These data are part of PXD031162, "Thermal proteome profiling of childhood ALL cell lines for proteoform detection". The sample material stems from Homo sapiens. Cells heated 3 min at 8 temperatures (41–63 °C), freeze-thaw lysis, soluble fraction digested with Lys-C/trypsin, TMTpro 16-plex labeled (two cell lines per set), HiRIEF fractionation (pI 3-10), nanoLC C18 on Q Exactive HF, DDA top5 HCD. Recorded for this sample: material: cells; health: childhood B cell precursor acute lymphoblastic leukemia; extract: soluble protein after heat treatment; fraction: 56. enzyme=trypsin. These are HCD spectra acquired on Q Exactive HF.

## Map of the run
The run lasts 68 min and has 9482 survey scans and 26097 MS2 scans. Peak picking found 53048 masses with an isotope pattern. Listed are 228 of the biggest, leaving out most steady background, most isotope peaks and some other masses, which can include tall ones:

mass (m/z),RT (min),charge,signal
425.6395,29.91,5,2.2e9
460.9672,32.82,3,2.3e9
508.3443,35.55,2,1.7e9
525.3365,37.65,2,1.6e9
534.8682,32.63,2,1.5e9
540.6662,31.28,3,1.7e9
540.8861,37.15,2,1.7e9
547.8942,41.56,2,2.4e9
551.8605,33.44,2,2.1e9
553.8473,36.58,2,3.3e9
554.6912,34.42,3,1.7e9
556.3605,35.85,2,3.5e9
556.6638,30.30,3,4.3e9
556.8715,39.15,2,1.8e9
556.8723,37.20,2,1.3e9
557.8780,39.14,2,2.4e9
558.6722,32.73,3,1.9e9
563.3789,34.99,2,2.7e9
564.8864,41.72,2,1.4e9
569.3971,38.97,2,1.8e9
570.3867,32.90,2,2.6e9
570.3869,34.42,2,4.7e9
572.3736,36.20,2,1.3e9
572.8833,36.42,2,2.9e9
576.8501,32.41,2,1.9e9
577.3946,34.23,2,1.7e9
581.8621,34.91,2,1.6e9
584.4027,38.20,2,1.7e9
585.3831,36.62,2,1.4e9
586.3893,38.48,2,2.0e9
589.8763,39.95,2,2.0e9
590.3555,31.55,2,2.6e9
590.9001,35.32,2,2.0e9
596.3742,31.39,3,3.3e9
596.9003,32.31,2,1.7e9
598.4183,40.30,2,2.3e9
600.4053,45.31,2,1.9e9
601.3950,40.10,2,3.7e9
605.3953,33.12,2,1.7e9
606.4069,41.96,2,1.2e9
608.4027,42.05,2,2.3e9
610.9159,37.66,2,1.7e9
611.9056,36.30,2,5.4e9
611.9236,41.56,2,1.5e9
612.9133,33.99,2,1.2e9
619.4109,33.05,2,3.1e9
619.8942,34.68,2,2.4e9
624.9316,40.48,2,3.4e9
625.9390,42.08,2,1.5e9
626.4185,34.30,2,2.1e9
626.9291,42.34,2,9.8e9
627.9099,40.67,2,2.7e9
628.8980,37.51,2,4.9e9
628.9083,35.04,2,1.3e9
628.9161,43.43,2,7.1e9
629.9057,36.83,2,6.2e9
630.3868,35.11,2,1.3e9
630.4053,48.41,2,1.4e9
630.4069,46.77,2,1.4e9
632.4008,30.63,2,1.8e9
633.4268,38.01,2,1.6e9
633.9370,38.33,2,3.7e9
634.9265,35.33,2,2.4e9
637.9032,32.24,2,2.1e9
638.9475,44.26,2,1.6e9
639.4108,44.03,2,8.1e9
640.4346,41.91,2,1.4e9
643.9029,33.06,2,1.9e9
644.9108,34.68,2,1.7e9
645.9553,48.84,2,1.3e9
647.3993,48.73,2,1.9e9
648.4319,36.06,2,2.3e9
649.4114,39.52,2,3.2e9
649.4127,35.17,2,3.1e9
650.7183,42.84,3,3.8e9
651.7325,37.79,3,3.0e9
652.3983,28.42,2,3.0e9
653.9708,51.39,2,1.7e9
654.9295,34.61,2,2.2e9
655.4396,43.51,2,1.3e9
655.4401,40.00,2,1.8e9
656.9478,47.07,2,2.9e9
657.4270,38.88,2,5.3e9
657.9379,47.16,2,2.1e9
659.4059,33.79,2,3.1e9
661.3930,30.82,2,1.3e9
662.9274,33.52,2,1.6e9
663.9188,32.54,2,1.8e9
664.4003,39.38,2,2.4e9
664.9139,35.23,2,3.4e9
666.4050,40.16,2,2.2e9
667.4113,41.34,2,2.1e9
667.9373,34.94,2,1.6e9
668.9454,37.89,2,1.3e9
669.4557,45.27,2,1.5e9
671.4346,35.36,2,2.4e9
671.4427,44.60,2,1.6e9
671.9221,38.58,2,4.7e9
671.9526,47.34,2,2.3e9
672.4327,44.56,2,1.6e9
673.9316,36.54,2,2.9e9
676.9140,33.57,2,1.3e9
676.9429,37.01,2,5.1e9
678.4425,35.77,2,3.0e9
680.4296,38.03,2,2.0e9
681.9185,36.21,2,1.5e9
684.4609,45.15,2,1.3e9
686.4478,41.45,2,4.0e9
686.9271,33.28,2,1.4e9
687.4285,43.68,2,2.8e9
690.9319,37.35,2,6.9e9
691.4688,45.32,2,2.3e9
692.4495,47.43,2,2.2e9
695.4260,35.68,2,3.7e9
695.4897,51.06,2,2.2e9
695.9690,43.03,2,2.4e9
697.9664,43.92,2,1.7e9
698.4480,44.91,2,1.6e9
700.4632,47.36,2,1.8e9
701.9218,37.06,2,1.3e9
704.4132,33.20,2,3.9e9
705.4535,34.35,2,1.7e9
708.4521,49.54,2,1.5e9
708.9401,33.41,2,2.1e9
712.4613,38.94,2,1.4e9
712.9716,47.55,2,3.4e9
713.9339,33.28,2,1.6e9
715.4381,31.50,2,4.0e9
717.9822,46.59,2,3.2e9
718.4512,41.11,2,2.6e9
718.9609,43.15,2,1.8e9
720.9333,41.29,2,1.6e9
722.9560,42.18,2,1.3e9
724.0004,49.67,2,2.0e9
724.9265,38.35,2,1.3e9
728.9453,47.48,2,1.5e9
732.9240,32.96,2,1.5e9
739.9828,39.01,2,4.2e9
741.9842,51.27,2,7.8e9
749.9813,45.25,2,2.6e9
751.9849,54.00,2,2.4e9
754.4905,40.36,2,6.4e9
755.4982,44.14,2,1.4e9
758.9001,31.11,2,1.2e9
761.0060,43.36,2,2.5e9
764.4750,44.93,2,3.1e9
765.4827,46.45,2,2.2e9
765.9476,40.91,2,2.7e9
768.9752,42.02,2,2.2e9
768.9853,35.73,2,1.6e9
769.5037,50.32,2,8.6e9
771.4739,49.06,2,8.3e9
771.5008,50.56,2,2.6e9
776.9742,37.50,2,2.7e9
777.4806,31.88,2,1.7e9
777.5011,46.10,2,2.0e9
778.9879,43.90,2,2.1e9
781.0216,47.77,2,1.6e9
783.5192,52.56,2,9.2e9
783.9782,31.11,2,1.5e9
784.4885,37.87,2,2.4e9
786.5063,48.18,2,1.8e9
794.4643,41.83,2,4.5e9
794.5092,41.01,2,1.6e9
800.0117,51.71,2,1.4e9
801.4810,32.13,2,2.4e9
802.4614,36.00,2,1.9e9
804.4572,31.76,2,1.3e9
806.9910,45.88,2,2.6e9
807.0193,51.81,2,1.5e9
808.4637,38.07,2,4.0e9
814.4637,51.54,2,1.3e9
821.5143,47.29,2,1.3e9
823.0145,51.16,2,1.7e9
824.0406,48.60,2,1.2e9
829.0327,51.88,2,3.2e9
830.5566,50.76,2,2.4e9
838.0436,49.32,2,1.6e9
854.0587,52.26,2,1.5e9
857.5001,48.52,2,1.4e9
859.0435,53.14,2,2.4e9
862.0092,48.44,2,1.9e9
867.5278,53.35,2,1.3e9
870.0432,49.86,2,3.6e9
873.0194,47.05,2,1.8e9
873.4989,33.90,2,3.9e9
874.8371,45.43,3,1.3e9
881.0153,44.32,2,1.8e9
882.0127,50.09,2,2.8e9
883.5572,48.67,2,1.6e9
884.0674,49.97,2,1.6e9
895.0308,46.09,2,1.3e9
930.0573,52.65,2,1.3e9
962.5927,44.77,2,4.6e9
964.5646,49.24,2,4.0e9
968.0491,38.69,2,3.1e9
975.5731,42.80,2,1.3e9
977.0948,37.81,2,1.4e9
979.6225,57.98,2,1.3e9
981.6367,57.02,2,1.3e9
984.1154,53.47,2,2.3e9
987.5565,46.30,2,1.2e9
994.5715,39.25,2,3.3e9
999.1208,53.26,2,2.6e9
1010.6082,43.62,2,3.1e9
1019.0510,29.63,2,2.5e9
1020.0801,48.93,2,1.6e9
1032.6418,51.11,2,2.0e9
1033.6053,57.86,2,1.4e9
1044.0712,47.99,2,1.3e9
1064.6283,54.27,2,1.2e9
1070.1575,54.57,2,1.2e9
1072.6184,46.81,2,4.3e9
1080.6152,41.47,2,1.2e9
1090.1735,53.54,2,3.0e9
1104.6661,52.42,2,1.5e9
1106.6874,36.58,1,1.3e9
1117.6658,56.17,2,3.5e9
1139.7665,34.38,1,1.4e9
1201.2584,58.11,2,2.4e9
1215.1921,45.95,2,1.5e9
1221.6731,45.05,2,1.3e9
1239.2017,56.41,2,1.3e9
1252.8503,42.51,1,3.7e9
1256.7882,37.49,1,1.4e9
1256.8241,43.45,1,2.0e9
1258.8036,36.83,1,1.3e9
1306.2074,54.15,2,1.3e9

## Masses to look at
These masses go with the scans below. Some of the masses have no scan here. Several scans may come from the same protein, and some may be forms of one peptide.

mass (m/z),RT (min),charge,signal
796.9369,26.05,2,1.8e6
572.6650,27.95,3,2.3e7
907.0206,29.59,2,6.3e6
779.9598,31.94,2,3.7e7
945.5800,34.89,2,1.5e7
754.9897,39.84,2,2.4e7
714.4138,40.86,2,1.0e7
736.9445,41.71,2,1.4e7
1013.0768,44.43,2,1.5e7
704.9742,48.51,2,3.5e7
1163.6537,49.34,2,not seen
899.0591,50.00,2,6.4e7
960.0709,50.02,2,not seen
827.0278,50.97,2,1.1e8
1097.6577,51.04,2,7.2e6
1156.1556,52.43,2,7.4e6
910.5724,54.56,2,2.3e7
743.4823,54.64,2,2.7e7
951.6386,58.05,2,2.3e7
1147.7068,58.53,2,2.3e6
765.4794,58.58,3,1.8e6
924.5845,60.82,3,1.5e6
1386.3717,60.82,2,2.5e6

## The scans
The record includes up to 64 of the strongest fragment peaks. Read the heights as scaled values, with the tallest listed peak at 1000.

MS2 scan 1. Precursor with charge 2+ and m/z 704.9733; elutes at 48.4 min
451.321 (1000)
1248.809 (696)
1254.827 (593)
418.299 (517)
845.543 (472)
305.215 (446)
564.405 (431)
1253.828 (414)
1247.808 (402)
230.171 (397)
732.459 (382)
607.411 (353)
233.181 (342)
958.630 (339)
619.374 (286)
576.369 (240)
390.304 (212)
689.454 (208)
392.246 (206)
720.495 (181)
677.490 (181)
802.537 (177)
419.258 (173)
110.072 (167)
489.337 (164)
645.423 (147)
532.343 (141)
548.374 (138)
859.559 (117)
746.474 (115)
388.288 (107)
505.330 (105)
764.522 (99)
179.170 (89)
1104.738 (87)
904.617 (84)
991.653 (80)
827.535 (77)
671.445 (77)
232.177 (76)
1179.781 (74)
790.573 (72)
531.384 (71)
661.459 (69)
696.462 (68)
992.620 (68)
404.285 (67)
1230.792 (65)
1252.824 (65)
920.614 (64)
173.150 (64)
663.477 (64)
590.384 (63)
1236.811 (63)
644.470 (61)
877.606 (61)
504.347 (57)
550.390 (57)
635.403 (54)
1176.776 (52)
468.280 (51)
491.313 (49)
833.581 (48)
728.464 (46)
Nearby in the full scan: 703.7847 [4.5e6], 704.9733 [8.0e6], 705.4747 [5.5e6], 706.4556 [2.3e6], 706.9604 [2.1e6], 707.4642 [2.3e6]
Likeliest peptide: [+304.2071]-LASIIGVK[+304.2071]
ID confidence: almost certain, 99%
Lower-ranked matches: none
Protein: E3 ubiquitin-protein ligase MYCBP2 (MYCBP2, O75592)
Ion assignments: tag ion (305.22), a1 (390.30), b1 (418.30), y1 (451.32), b2 (489.34), a3 (548.37), y2 (550.39), b3 (576.37), y3-NH3 (590.38), y3 (607.41), a4 (661.46), b4-H2O (671.45), b4 (689.45), precursor-NH3++ (696.46), y4 (720.50), b5 (802.54), y5 (833.58), b6 (859.56), y6 (920.61), b7 (958.63), y7 (991.65)

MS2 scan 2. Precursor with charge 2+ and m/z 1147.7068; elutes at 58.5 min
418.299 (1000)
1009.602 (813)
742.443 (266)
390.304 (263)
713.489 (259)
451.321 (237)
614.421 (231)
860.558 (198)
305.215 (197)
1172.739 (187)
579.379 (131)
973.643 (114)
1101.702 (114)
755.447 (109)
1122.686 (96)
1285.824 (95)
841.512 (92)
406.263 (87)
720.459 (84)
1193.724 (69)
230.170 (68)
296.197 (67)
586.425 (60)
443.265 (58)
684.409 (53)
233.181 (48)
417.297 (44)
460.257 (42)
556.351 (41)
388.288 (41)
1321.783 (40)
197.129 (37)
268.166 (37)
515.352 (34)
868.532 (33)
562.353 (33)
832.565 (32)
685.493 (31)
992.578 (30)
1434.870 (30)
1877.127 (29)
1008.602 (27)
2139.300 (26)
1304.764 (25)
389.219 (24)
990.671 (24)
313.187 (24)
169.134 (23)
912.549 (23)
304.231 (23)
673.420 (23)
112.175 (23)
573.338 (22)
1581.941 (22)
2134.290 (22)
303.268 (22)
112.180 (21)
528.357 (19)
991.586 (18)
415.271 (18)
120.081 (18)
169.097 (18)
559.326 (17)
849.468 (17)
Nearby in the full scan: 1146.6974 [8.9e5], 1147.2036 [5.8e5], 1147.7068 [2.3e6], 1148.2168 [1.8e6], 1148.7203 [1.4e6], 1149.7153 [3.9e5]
Likeliest peptide: [+304.2071]-LPVVFLQAIPAVYQK[+304.2071]
ID confidence: highly likely, 90%
Lower-ranked matches: none
Protein: Sentrin-specific protease 6 (SENP6, Q9GZR1)
Ion assignments: imm(F) (120.08), PA internal (169.10), PV-CO internal (169.13), PV internal (197.13), PAV internal (268.17), PVV internal (296.20), tag ion (305.22), LQA internal (313.19), FLQ internal (389.22), a1 (390.30), b1 (418.30), PVVF internal (443.27), y1 (451.32), FLQA internal (460.26), b2 (515.35), PVVFL internal (556.35), y2-NH3 (562.35), y2 (579.38), a3 (586.43), b3 (614.42), PVVFLQ internal (684.41), a4 (685.49), b4 (713.49), y3 (742.44), a5 (832.57), y4 (841.51), b5 (860.56), y5 (912.55), b6 (973.64), y6-NH3 (992.58), y6 (1009.60), b7 (1101.70), y7 (1122.69), b8 (1172.74), y8 (1193.72), b9 (1285.82), y9-NH3 (1304.76), y9 (1321.78), y10 (1434.87), y11 (1581.94), y14 (1877.13)

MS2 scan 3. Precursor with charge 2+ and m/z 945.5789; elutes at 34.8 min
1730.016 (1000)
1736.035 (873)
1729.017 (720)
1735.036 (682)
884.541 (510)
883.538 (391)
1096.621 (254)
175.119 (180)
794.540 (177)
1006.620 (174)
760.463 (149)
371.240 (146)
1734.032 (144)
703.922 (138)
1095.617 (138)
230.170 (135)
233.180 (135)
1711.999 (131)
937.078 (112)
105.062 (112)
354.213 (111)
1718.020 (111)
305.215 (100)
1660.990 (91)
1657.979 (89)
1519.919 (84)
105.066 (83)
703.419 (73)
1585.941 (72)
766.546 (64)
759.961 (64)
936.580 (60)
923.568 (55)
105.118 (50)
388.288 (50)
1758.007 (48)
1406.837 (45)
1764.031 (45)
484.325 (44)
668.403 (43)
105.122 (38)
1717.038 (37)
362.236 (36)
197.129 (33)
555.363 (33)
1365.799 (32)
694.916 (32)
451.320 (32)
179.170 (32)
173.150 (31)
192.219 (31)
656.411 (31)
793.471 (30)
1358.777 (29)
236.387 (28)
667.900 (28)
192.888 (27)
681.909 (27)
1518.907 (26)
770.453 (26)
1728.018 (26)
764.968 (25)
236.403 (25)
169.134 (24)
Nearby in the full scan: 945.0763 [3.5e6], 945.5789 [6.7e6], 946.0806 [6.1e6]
Likeliest peptide: [+304.2071]-GK[+304.2071]PDLNTALPVR as its M+1 isotope
ID confidence: almost certain, 99%
Lower-ranked matches: none
Protein: Methyl-CpG-binding domain protein 3 (MBD3, O95983)
Ion assignments: y1 (175.12), tag ion (305.22), y3-NH3 (354.21), b1 (362.24), y3 (371.24), y4 (484.33), y5 (555.36), y6 (656.41), b7++ (667.90), b7++ 13C (668.40), b8++ (703.42), b8++ 13C (703.92), b9++ (759.96), b9++ 13C (760.46), a2 (766.55), y7 (770.45), b2 (794.54), y8 (883.54), y8 13C (884.54), b4 (1006.62), y10 (1095.62), y10 13C (1096.62), b9 (1518.91), b9 13C (1519.92)

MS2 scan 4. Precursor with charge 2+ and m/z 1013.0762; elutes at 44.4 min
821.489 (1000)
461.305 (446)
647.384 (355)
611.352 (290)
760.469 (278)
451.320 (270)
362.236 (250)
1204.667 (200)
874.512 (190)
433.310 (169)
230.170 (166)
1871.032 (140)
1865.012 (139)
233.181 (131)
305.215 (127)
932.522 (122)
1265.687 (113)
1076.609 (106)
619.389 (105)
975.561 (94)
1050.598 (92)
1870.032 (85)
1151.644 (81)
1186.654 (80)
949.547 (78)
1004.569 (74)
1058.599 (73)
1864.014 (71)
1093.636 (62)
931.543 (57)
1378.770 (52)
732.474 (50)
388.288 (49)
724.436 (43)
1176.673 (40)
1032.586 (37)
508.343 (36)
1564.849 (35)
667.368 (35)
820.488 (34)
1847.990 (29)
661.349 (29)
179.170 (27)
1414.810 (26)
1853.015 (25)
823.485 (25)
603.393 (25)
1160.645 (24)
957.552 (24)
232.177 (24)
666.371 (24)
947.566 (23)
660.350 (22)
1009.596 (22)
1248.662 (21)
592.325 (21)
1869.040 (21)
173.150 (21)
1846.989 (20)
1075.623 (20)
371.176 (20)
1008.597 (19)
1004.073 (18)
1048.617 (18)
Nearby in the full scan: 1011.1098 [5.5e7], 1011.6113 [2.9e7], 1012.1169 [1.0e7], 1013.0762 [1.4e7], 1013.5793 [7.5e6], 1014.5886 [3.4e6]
Likeliest peptide: [+304.2071]-GVWLNTTQPLC[+57.0215]K[+304.2071]
ID confidence: almost certain, 99%
Lower-ranked matches: none
Protein: Methyl-CpG-binding domain protein 3 (MBD3, O95983)
Ion assignments: tag ion (305.22), b1 (362.24), PLC[+57.0215] internal (371.18), a2 (433.31), y1 (451.32), b2 (461.31), y2 (611.35), a3 (619.39), b3 (647.38), y3 (724.44), a4 (732.47), b4 (760.47), y4 (821.49), b5 (874.51), y5-NH3 (932.52), a6 (947.57), y5 (949.55), b6-H2O (957.55), b6 (975.56), precursor-H2O++ (1004.07), precursor-NH3++ (1004.57), y6-H2O (1032.59), a7 (1048.62), y6 (1050.60), b7-H2O (1058.60), b7 (1076.61), y7 (1151.64), a8 (1176.67), b8-H2O (1186.65), b8 (1204.67), y8-NH3 (1248.66), y8 (1265.69), y9 (1378.77), b10 (1414.81), y10 (1564.85)

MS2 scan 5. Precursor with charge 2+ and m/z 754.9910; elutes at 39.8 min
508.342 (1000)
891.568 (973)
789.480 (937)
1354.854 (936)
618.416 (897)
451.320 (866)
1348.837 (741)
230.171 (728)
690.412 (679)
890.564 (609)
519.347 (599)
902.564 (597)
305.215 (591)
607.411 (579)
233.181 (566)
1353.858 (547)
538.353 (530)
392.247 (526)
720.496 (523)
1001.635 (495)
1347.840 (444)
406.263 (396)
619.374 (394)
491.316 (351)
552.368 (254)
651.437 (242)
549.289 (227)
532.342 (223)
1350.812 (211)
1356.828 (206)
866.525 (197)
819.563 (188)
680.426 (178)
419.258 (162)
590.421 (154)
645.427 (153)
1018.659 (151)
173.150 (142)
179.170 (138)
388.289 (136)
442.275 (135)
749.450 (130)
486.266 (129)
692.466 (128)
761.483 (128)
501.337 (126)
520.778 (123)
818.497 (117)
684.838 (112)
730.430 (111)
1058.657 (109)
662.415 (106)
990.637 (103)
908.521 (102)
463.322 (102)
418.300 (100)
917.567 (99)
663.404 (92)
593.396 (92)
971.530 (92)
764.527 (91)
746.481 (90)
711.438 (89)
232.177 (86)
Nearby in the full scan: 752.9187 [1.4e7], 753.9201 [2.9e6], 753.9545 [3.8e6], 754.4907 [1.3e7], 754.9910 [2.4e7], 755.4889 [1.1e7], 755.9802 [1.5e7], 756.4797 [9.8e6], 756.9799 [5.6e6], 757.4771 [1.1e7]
Likeliest peptide: [+304.2071]-SVQAVLVGK[+304.2071]
ID confidence: almost certain, 99%
Lower-ranked matches: none
Protein: E3 ubiquitin-protein ligase MYCBP2 (MYCBP2, O75592)
Ion assignments: tag ion (305.22), b1 (392.25), y1 (451.32), a2 (463.32), b2 (491.32), y2 (508.34), y3 (607.41), b3 (619.37), a4 (662.42), b4 (690.41), y4 (720.50), precursor-NH3++ (746.48), a5 (761.48), b5 (789.48), y5 (819.56), b6 (902.56), b7 (1001.64), y7 (1018.66), b8 (1058.66)

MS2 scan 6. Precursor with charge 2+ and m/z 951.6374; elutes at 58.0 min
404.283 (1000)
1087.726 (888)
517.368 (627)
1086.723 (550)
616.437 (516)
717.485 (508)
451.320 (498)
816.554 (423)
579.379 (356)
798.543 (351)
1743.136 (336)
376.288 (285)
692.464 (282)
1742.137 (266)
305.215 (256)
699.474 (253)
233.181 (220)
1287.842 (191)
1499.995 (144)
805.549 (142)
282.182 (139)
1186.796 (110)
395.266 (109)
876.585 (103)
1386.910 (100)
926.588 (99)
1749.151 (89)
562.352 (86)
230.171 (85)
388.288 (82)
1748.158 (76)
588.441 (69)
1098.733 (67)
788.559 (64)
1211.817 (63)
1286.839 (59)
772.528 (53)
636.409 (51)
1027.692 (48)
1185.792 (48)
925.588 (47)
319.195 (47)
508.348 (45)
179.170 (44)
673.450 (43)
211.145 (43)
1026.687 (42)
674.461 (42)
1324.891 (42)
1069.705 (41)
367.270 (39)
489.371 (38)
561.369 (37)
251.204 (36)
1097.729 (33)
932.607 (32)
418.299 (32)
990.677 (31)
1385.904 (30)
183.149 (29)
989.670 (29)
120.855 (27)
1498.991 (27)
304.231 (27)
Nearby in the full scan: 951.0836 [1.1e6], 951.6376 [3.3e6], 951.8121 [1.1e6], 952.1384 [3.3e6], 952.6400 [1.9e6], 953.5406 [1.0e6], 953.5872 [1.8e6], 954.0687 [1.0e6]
Likeliest peptide: [+304.2071]-VLVTVPLALLQK[+304.2071]
ID confidence: almost certain, 99%
Lower-ranked matches: none
Protein: Lysine-specific histone demethylase 2 (KDM1B, Q8NB78)
Ion assignments: PL-CO internal (183.15), PL internal (211.15), PLA internal (282.18), tag ion (305.22), a1 (376.29), PLAL internal (395.27), b1 (404.28), y1 (451.32), a2 (489.37), PLALL internal (508.35), b2 (517.37), y2-H2O (561.37), y2-NH3 (562.35), y2 (579.38), a3 (588.44), b3 (616.44), PLALLQ internal (636.41), y3 (692.46), b4-H2O (699.47), b4 (717.49), a5 (788.56), b5-H2O (798.54), y4 (805.55), b5 (816.55), y5 (876.59), y6 (989.67), y6 13C (990.68), b7 (1026.69), b7 13C (1027.69), y7-NH3 (1069.71), y7 (1086.72), b8 (1097.73), y8 (1185.79), y9 (1286.84), y10 (1385.90), y11 (1498.99)

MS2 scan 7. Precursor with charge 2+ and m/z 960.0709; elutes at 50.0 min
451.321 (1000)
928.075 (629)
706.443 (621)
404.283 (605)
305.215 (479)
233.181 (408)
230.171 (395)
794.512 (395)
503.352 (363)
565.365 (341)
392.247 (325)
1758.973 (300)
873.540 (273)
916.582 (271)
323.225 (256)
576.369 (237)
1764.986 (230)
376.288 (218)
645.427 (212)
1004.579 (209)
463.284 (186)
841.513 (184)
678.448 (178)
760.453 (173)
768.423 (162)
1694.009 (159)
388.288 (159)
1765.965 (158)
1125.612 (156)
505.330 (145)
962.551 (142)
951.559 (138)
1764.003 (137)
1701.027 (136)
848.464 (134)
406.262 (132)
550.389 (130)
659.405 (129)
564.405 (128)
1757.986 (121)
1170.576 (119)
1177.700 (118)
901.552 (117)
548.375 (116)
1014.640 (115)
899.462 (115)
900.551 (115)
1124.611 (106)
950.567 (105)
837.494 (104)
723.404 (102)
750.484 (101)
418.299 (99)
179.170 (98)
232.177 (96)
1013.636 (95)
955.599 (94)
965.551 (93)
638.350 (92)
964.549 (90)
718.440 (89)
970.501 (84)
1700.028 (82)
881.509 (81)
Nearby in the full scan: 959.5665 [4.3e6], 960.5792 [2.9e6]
Likeliest peptide: [+304.2071]-SLAM[+15.9949]LQLYINK[+304.2071] as its M+1 isotope
ID confidence: almost certain, 99%
Lower-ranked matches: none
Protein: Glomulin (GLMN, Q92990)
Ion assignments: tag ion (305.22), b1 (392.25), y1 (451.32), b2 (505.33), a3 (548.38), y2 (565.37), b3 (576.37), b4-CH4SO (659.41), y3 (678.45), b4 (723.40), y4 (841.51), b6-CH4SO (900.55), b6-CH4SO 13C (901.55), precursor-H2O++ (950.57), b6 (964.55), b6 13C (965.55), b7-CH4SO (1013.64), b7-CH4SO 13C (1014.64)

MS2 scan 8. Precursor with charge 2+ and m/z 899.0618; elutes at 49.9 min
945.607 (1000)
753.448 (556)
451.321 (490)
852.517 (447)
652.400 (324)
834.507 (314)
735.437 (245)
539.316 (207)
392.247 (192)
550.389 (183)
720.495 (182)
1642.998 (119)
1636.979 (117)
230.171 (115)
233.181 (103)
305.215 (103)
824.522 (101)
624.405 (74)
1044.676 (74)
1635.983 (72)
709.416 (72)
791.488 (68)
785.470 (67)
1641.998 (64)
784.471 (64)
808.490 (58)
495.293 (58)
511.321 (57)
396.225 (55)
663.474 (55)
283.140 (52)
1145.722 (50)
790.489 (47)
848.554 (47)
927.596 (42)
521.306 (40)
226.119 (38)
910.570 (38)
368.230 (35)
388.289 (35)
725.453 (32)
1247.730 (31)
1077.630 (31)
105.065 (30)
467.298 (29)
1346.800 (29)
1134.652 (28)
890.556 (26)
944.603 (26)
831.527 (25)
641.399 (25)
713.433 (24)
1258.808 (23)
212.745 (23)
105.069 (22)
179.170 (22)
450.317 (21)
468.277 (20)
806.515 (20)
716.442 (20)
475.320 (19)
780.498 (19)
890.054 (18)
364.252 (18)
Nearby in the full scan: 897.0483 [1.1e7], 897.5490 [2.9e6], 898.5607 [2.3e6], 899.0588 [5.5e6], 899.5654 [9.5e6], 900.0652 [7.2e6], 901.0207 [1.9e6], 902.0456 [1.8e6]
Likeliest peptide: [+304.2071]-SFLTVPQGLVK[+304.2071]
ID confidence: almost certain, 99%
Lower-ranked matches: none
Protein: Glomulin (GLMN, Q92990)
Ion assignments: PQ internal (226.12), PQG internal (283.14), tag ion (305.22), a1 (364.25), b1 (392.25), PQGL internal (396.23), y1 (451.32), PQGLV internal (495.29), a2 (511.32), b2-H2O (521.31), b2 (539.32), y2 (550.39), a3 (624.41), b3 (652.40), y3 (663.47), y4 (720.50), a4 (725.45), b4-H2O (735.44), b4 (753.45), a5 (824.52), y5-NH3 (831.53), b5-H2O (834.51), y5 (848.55), b5 (852.52), precursor-H2O++ (890.05), precursor-NH3++ (890.56), y6 (945.61), y7 (1044.68), b7 (1077.63), b8 (1134.65), y8 (1145.72), b9 (1247.73), y9 (1258.81), b10 (1346.80)

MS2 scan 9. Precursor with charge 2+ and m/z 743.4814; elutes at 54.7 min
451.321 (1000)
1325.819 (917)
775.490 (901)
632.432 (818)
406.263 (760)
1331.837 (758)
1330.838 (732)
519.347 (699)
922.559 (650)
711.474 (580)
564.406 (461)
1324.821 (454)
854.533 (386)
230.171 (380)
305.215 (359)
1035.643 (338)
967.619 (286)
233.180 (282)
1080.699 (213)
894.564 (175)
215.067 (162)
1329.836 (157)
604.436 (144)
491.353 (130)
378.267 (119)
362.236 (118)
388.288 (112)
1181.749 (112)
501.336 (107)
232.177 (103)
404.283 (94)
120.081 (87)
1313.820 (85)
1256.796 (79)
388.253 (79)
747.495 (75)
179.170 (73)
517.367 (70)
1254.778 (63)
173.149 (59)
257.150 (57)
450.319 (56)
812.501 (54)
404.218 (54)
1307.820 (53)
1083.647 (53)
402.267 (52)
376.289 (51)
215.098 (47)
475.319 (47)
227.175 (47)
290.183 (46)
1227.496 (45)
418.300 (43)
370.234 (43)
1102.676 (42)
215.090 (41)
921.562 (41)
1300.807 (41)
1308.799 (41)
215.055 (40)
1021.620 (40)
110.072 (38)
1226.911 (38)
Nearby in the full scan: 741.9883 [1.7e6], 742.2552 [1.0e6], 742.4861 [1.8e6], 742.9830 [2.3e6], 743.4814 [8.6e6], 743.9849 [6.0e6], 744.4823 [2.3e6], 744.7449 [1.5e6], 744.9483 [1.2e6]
Likeliest peptide: [+304.2071]-TLLE[+14.0157]FLK[+304.2071]
ID confidence: highly likely, 90%
Lower-ranked matches: none
Protein: Translation initiation factor eIF2B subunit alpha (EIF2B1, Q14232)
Ion assignments: imm(F) (120.08), LL internal (227.18), LE[+14.0157] internal (257.15), tag ion (305.22), LLE[+14.0157] internal (370.23), a1 (378.27), LE[+14.0157]F internal (404.22), b1 (406.26), y1 (451.32), a2 (491.35), b2-H2O (501.34), b2 (519.35), y2 (564.41), a3 (604.44), b3 (632.43), y3 (711.47), a4 (747.50), b4 (775.49), y4 (854.53), a5 (894.56), b5 (922.56), y5 (967.62), b6 (1035.64), y6 (1080.70)

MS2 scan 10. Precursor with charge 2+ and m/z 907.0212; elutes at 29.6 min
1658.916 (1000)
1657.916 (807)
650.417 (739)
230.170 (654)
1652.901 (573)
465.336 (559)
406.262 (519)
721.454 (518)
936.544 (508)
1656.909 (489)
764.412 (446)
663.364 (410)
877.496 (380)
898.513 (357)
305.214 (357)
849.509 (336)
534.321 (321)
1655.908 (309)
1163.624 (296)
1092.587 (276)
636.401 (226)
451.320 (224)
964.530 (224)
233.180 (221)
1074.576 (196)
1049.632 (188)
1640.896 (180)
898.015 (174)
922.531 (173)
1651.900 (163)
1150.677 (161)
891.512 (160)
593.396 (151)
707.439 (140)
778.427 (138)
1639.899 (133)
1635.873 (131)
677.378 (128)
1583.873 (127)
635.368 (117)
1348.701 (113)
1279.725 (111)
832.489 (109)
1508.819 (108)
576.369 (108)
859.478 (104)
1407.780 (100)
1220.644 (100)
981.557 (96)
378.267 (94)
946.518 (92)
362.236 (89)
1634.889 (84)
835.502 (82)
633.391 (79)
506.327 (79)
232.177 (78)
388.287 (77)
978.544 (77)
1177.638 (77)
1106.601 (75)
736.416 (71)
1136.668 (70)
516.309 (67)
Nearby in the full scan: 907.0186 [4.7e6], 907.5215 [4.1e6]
Likeliest peptide: none found

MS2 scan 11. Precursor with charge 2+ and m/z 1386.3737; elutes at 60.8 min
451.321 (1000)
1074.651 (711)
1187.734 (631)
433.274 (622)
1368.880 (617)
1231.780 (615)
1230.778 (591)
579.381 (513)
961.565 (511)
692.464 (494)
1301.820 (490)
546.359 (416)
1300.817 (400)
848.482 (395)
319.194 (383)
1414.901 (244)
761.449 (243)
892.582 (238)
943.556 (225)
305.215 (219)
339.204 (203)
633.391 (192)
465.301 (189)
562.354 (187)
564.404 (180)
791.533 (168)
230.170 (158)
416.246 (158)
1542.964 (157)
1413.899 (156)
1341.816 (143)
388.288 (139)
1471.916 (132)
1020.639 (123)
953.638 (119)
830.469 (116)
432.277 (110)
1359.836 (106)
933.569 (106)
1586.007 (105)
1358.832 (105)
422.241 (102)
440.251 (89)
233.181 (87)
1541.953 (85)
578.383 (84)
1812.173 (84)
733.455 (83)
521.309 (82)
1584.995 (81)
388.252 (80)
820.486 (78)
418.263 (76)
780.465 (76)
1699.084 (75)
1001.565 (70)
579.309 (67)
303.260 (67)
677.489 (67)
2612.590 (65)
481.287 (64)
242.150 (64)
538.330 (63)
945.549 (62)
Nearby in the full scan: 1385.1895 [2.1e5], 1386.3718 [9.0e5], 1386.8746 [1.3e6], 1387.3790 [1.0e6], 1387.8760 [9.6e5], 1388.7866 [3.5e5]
Likeliest peptide: [+304.2071]-QISQSILLLLQPLQTVIQK[+304.2071]
ID confidence: almost certain, 99%
Lower-ranked matches: none
Protein: Glomulin (GLMN, Q92990)
Ion assignments: LQ internal (242.15), tag ion (305.22), LQP internal (339.20), b1 (433.27), PLQT internal (440.25), y1 (451.32), b2 (546.36), y2-NH3 (562.35), y2 (579.38), b3 (633.39), y3 (692.46), a4 (733.46), b4 (761.45), y4 (791.53), a5 (820.49), b5-H2O (830.47), b5 (848.48), y5 (892.58), a6 (933.57), b6-H2O (943.56), b6 (961.57), y6 (1020.64), b7 (1074.65), b8 (1187.73), y8 (1230.78), y8 13C (1231.78), b9 (1300.82), b9 13C (1301.82), y9-NH3 (1341.82), y9 (1358.83), y9 13C (1359.84), b10 (1413.90), b10 13C (1414.90), y10 (1471.92), b11 (1541.95), b11 13C (1542.96), y11 (1585.00), y11 13C (1586.01)

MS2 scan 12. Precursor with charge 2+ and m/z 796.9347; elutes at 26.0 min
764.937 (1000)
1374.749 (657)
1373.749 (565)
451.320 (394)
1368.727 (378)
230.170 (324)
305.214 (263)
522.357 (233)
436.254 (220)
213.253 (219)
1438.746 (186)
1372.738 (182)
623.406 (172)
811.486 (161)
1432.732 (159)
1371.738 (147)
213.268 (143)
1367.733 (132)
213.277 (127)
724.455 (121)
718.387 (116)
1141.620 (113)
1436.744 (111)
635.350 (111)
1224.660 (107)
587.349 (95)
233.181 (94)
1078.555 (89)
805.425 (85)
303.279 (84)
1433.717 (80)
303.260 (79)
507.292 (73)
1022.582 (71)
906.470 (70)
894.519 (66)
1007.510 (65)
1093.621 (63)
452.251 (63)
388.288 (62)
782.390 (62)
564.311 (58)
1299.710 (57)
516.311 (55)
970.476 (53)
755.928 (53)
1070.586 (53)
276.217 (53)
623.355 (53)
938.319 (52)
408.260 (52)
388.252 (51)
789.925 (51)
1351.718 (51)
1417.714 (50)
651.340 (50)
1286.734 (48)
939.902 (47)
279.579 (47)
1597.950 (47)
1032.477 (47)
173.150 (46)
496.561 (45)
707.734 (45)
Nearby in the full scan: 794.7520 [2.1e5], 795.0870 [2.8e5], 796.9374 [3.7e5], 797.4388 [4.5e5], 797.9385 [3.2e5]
Likeliest peptide: [+304.2071]-MAGAM[+15.9949]STTAK[+304.2071]
ID confidence: highly likely, 85%
Lower-ranked matches: [+304.2071]-M[+15.9949]AGAMSTTAK[+304.2071] [less likely, 15%]
Protein: Charged multivesicular body protein 2b (CHMP2B, Q9UQN3)
Ion assignments (first sequence): tag ion (305.21), a1 (408.26), b1 (436.25), y1 (451.32), b2 (507.29), y2 (522.36), b3 (564.31), y3 (623.41), b4 (635.35), b5-CH4SO (718.39), y4 (724.46), precursor-CH4SO++ (764.94), b5 (782.39), b6-CH4SO (805.43), y5 (811.49), y6-CH4SO (894.52), b7-CH4SO (906.47), b7 (970.48), b8-CH4SO (1007.51), y8-CH4SO (1022.58), b9-CH4SO (1078.56), y9-CH4SO (1093.62)

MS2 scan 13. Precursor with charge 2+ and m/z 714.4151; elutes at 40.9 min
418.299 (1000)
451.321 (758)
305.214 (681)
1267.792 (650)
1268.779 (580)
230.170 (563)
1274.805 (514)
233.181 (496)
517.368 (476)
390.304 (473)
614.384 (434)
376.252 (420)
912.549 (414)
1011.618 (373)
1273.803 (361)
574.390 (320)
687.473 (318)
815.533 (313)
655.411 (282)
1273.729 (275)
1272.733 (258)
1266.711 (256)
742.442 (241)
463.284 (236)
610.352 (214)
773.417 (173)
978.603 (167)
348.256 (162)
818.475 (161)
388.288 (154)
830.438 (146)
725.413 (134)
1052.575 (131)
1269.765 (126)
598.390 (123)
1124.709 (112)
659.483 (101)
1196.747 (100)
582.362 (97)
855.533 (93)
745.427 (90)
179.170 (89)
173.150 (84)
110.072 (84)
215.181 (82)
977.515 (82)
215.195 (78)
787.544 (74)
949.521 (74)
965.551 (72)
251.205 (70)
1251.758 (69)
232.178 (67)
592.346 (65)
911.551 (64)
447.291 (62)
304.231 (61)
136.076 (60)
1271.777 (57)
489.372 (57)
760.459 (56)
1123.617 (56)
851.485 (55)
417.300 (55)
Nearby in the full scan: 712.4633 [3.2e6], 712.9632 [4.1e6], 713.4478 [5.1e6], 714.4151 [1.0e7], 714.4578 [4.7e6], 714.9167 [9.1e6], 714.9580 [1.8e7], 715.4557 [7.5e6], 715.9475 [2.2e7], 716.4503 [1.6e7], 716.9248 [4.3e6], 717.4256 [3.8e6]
Likeliest peptide: [+304.2071]-ASFYGFK[+304.2071]
ID confidence: almost certain, 99%
Lower-ranked matches: none
Protein: E3 ubiquitin-protein ligase MYCBP2 (MYCBP2, O75592)
Ion assignments: imm(Y) (136.08), tag ion (305.21), a1 (348.26), b1 (376.25), y1 (451.32), b2 (463.28), a3 (582.36), b3-H2O (592.35), y2 (598.39), b3 (610.35), y3 (655.41), a4 (745.43), b4 (773.42), y4 (818.48), b5 (830.44), y5 (965.55), b6 (977.52), y6 (1052.58)

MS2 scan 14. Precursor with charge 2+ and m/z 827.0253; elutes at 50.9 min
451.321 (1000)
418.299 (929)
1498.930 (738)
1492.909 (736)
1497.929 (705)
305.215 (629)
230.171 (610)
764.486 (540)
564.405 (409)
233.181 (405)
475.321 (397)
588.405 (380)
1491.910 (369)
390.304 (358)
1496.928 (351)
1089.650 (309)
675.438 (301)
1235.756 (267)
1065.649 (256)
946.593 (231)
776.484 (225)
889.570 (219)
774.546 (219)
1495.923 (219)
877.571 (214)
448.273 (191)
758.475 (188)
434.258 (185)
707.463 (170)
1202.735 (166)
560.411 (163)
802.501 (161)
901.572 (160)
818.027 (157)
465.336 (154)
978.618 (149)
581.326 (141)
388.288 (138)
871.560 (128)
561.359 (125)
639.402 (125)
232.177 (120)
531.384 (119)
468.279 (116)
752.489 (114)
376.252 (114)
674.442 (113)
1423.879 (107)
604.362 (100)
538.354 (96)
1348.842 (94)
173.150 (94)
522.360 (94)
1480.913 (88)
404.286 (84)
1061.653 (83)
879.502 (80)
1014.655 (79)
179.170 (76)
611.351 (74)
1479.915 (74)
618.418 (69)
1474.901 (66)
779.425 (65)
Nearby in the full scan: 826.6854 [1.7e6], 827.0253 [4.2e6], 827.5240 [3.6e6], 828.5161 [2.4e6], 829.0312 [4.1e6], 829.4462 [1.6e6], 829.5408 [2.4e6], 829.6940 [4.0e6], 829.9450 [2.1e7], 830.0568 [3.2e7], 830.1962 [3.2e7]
Likeliest peptide: [+304.2071]-LGLSTLGE[+14.0157]LK[+304.2071]
ID confidence: highly likely, 90%
Lower-ranked matches: none
Protein: Tumor protein D54 (TPD52L2, O43399)
Ion assignments: tag ion (305.22), a1 (390.30), b1 (418.30), y1 (451.32), b2 (475.32), a3 (560.41), y2 (564.41), b3 (588.41), b4 (675.44), y3 (707.46), b5-H2O (758.48), y4 (764.49), b5 (776.48), precursor-H2O++ (818.03), b6-H2O (871.56), y5 (877.57), b6 (889.57), b7 (946.59), y6 (978.62), a8 (1061.65), y7 (1065.65), b8 (1089.65), b9 (1202.74), y9 (1235.76)

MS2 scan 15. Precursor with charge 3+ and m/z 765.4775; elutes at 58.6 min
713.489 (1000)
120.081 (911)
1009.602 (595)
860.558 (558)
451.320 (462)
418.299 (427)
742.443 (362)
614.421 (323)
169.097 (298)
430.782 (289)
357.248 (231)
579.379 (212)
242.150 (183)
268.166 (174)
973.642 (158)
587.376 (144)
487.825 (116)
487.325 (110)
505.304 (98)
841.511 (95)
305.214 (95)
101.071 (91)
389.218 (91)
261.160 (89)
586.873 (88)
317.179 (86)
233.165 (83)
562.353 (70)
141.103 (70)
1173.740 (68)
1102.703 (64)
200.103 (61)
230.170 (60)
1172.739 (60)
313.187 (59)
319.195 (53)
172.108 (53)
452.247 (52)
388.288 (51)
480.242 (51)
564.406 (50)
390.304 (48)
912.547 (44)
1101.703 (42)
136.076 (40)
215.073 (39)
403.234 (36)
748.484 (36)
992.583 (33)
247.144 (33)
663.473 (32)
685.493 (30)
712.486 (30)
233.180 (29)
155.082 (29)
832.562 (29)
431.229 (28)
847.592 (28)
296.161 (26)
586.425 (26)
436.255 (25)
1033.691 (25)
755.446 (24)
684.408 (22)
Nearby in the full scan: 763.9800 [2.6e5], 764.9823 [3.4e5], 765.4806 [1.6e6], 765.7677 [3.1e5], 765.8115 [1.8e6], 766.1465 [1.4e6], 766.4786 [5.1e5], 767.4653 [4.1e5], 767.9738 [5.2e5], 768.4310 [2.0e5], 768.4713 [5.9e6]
The same neutral mass as scan 2, at another charge and at about the same time. The peaks in common include scan 2's b7, b8, y1, y2, y3, y4, y5 and y6.
Likeliest peptide: [+304.2071]-LPVVFLQAIPAVYQK[+304.2071]
ID confidence: almost certain, 99%
Lower-ranked matches: none
Protein: Sentrin-specific protease 6 (SENP6, Q9GZR1)
Ion assignments: imm(Q) (101.07), imm(F) (120.08), imm(Y) (136.08), PA-CO internal (141.10), PA internal (169.10), QA-CO internal (172.11), QA internal (200.10), FL-CO internal (233.17), LQ internal (242.15), VF internal (247.14), FL internal (261.16), PAV internal (268.17), tag ion (305.21), LQA internal (313.19), FLQ internal (389.22), a1 (390.30), b1 (418.30), PAVY internal (431.23), y1 (451.32), y6++ (505.30), y2-NH3 (562.35), y2 (579.38), a3 (586.43), b3 (614.42), PVVFLQ internal (684.41), a4 (685.49), b4 (713.49), y3 (742.44), a5 (832.56), y4 (841.51), b5 (860.56), y5 (912.55), b6 (973.64), y6-NH3 (992.58), y6 (1009.60), b7 (1101.70), b8 (1172.74), b8 13C (1173.74)

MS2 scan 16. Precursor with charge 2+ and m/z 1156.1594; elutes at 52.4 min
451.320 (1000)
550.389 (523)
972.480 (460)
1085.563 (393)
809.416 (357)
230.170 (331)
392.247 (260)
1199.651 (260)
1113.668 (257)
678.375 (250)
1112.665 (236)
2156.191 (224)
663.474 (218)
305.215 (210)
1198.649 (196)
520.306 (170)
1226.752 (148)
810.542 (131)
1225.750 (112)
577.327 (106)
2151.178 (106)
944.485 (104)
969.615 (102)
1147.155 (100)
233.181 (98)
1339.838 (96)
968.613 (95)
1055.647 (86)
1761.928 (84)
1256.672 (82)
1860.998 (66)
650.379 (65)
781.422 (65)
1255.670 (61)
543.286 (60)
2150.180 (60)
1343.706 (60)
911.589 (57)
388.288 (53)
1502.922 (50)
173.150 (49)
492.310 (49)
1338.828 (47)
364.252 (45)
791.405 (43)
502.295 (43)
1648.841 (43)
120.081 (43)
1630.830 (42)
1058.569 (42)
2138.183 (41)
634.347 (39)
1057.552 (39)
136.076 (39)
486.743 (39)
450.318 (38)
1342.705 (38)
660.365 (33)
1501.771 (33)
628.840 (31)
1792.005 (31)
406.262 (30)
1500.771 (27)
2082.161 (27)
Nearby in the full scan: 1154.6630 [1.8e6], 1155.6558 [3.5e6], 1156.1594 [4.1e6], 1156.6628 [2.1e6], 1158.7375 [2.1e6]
Likeliest peptide: [+304.2071]-SQGTMYLLGSGTFIVK[+304.2071] as its M+1 isotope
ID confidence: almost certain, 99%
Lower-ranked matches: none
Protein: Inositol polyphosphate-4-phosphatase type I A (INPP4A, Q96PE3)
Ion assignments: imm(F) (120.08), imm(Y) (136.08), tag ion (305.22), a1 (364.25), b1 (392.25), y1 (451.32), a2 (492.31), b2-H2O (502.30), b2 (520.31), y2 (550.39), b3 (577.33), a4 (650.38), b4-H2O (660.37), y3 (663.47), b4 (678.38), a5 (781.42), b5-H2O (791.41), b5 (809.42), y4 (810.54), y5 (911.59), a6 (944.49), y6 (968.61), y6 13C (969.62), b6 (972.48), y7 (1055.65), b7 (1085.56), y8 (1112.67), y8 13C (1113.67), b8 (1198.65), b8 13C (1199.65), y9 (1225.75), y9 13C (1226.75), b9 (1255.67), b9 13C (1256.67), y10 (1338.83), y10 13C (1339.84), b10 (1342.71), b10 13C (1343.71), b12 (1500.77), b12 13C (1501.77)

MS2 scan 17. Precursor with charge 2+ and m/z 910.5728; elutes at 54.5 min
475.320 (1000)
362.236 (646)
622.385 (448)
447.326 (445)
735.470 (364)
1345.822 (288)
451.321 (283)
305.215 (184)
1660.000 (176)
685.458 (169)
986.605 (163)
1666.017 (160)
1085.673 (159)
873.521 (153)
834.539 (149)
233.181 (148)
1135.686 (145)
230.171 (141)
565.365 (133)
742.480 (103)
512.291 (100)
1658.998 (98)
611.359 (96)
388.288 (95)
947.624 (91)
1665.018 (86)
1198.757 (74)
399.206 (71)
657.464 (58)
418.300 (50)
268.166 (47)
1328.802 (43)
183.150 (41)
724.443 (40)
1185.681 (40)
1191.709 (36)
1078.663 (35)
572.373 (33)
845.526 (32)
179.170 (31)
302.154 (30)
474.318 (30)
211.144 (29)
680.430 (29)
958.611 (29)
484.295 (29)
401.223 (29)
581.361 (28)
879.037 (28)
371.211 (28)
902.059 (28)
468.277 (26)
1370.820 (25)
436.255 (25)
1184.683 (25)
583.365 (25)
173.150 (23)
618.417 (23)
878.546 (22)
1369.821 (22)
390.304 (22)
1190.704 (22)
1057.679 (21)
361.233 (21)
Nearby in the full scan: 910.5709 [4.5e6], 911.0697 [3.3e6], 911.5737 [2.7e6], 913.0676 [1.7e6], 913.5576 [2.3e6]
Likeliest peptide: [+304.2071]-GIPIGMLVLGNK[+304.2071]
ID confidence: almost certain, 99%
Lower-ranked matches: none
Protein: E3 ubiquitin-protein ligase MYCBP2 (MYCBP2, O75592)
Ion assignments: IP-CO internal (183.15), IP internal (211.14), PIG internal (268.17), IGM internal (302.15), tag ion (305.22), b1 (362.24), PIGM internal (399.21), GMLV internal (401.22), a2 (447.33), y1 (451.32), y6++ (474.32), b2 (475.32), PIGML internal (512.29), y2 (565.37), b3 (572.37), PIGMLV internal (611.36), y3 (622.39), a4 (657.46), b4 (685.46), y4 (735.47), b5 (742.48), y5 (834.54), a6 (845.53), b6 (873.52), precursor-NH3++ (902.06), y6 (947.62), a7 (958.61), b7 (986.61), a8 (1057.68), y7 (1078.66), b8 (1085.67), y8 (1135.69), b9 (1198.76), y10-NH3 (1328.80), y10 (1345.82), b11 (1369.82), b11 13C (1370.82)

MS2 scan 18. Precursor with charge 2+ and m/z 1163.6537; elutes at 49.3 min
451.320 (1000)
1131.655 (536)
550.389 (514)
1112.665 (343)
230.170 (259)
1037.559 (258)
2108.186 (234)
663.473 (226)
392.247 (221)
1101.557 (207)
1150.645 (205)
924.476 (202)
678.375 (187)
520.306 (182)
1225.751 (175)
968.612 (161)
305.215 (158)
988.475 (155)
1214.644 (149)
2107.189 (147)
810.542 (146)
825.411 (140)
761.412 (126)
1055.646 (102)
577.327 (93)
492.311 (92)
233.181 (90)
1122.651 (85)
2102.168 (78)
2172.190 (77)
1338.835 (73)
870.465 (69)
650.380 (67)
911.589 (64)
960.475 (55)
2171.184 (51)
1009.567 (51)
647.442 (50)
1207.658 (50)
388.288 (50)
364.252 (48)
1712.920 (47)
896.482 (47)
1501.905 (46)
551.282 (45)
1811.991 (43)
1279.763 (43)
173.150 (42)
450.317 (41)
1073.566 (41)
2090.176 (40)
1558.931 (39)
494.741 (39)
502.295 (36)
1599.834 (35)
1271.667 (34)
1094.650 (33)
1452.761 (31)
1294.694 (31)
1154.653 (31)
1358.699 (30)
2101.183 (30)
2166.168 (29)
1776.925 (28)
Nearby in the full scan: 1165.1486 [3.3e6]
Likeliest peptide: [+304.2071]-SQGTM[+15.9949]YLLGSGTFIVK[+304.2071]
ID confidence: almost certain, 99%
Lower-ranked matches: none
Protein: Inositol polyphosphate-4-phosphatase type I A (INPP4A, Q96PE3)
Ion assignments: tag ion (305.22), a1 (364.25), b1 (392.25), y1 (451.32), a2 (492.31), b2-H2O (502.30), b2 (520.31), y2 (550.39), b3 (577.33), a4 (650.38), y3 (663.47), b4 (678.38), b5-CH4SO (761.41), y4 (810.54), b5 (825.41), y5 (911.59), b6-CH4SO (924.48), a6 (960.48), y6 (968.61), b6 (988.48), b7-CH4SO (1037.56), y7 (1055.65), a7 (1073.57), y8-H2O (1094.65), b7 (1101.56), y8 (1112.67), precursor-CH4SO++ (1131.66), b8-CH4SO (1150.65), precursor-H2O++ (1154.65), b9-CH4SO (1207.66), b8 (1214.64), y9 (1225.75), b9 (1271.67), b10-CH4SO (1294.69), y10 (1338.84), b10 (1358.70), b12-CH4SO (1452.76), y11 (1501.91), b13-CH4SO (1599.83), b14-CH4SO (1712.92), b14 (1776.93), b15-CH4SO (1811.99)

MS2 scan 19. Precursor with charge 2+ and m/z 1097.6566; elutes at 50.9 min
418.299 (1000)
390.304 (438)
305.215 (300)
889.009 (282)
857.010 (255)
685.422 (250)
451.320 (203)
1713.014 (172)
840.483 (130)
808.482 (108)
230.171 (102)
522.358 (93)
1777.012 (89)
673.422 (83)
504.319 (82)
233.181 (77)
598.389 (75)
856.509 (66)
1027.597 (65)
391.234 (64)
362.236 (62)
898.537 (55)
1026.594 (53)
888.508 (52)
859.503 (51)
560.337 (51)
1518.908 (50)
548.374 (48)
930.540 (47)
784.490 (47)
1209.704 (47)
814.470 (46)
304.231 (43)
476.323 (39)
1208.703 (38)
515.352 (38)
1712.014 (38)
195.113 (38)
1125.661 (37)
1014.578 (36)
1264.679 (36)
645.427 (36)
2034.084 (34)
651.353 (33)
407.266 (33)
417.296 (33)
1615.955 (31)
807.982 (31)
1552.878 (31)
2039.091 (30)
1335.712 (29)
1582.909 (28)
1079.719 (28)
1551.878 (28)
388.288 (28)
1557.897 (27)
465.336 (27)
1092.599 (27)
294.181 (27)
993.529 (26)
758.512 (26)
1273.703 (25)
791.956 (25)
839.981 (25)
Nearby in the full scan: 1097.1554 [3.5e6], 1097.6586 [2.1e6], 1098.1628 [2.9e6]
Likeliest peptide: [+304.2071]-IPPPVIM[+15.9949]VQNVSFK[+304.2071] as its M+1 isotope
ID confidence: almost certain, 99%
Lower-ranked matches: none
Protein: ATP-binding cassette sub-family F member 2 (ABCF2, Q9UG63)
Ion assignments: PP internal (195.11), PPV internal (294.18), tag ion (305.22), a1 (390.30), PPPV internal (391.23), PPVI internal (407.27), b1 (418.30), y1 (451.32), PPPVI internal (504.32), b2 (515.35), y2 (598.39), PPPVIM[+15.9949] internal (651.35), y3 (685.42), y4 (784.49), y12-CH4SO++ (807.98), y12-CH4SO++ 13C (808.48), y12++ (839.98), y12++ 13C (840.48), y13-CH4SO++ (856.51), y13-CH4SO++ 13C (857.01), y13++ (888.51), y13++ 13C (889.01), y5 (898.54), y6 (1026.59), y6 13C (1027.60), y7 (1125.66), y8-CH4SO (1208.70), y8-CH4SO 13C (1209.70), y13-CH4SO (1712.01), y13-CH4SO 13C (1713.01)

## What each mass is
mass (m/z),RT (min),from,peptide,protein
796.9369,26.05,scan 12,[+304.2071]-MAGAM[+15.9949]STTAK[+304.2071] (site uncertain),CHMP2B
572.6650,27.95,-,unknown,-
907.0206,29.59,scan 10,unknown,-
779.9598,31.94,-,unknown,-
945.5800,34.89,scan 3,[+304.2071]-GK[+304.2071]PDLNTALPVR as its M+1 isotope,MBD3
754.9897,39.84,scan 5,[+304.2071]-SVQAVLVGK[+304.2071],MYCBP2
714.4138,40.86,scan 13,[+304.2071]-ASFYGFK[+304.2071],MYCBP2
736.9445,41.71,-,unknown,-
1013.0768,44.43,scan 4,[+304.2071]-GVWLNTTQPLC[+57.0215]K[+304.2071],MBD3
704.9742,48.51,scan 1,[+304.2071]-LASIIGVK[+304.2071],MYCBP2
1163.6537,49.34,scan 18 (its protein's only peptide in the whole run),[+304.2071]-SQGTM[+15.9949]YLLGSGTFIVK[+304.2071],INPP4A (rests on one peptide)
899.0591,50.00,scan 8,[+304.2071]-SFLTVPQGLVK[+304.2071],GLMN
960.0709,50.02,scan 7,[+304.2071]-SLAM[+15.9949]LQLYINK[+304.2071] as its M+1 isotope,GLMN
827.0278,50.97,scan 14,[+304.2071]-LGLSTLGE[+14.0157]LK[+304.2071],TPD52L2
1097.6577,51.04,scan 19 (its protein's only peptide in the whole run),[+304.2071]-IPPPVIM[+15.9949]VQNVSFK[+304.2071] as its M+1 isotope,ABCF2 (rests on one peptide)
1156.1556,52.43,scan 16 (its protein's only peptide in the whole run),[+304.2071]-SQGTMYLLGSGTFIVK[+304.2071] as its M+1 isotope,INPP4A (rests on one peptide)
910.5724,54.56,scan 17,[+304.2071]-GIPIGMLVLGNK[+304.2071],MYCBP2
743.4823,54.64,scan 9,[+304.2071]-TLLE[+14.0157]FLK[+304.2071],EIF2B1
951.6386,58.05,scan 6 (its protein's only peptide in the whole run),[+304.2071]-VLVTVPLALLQK[+304.2071],KDM1B (rests on one peptide)
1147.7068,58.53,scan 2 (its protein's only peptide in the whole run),[+304.2071]-LPVVFLQAIPAVYQK[+304.2071],SENP6 (rests on one peptide)
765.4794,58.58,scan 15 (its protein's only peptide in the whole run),[+304.2071]-LPVVFLQAIPAVYQK[+304.2071],SENP6 (rests on one peptide)
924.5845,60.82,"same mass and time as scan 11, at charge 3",[+304.2071]-QISQSILLLLQPLQTVIQK[+304.2071],GLMN
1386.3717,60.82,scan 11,[+304.2071]-QISQSILLLLQPLQTVIQK[+304.2071],GLMN

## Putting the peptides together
- Scans 1, 5, 13 and 17: 4 peptides of E3 ubiquitin-protein ligase MYCBP2 (MYCBP2, O75592). These scans cover residues 326-334, 2133-2139, 2611-2622 and 4074-4081 of its 4678 residues.
- Scans 3 and 4: 2 peptides of Methyl-CpG-binding domain protein 3 (MBD3, O95983). These scans cover residues 91-102 and 205-216 of its 291 residues.
- Scans 7, 8 and 11: 3 peptides of Glomulin (GLMN, Q92990). These scans cover residues 117-135, 360-370 and 384-394 of its 594 residues.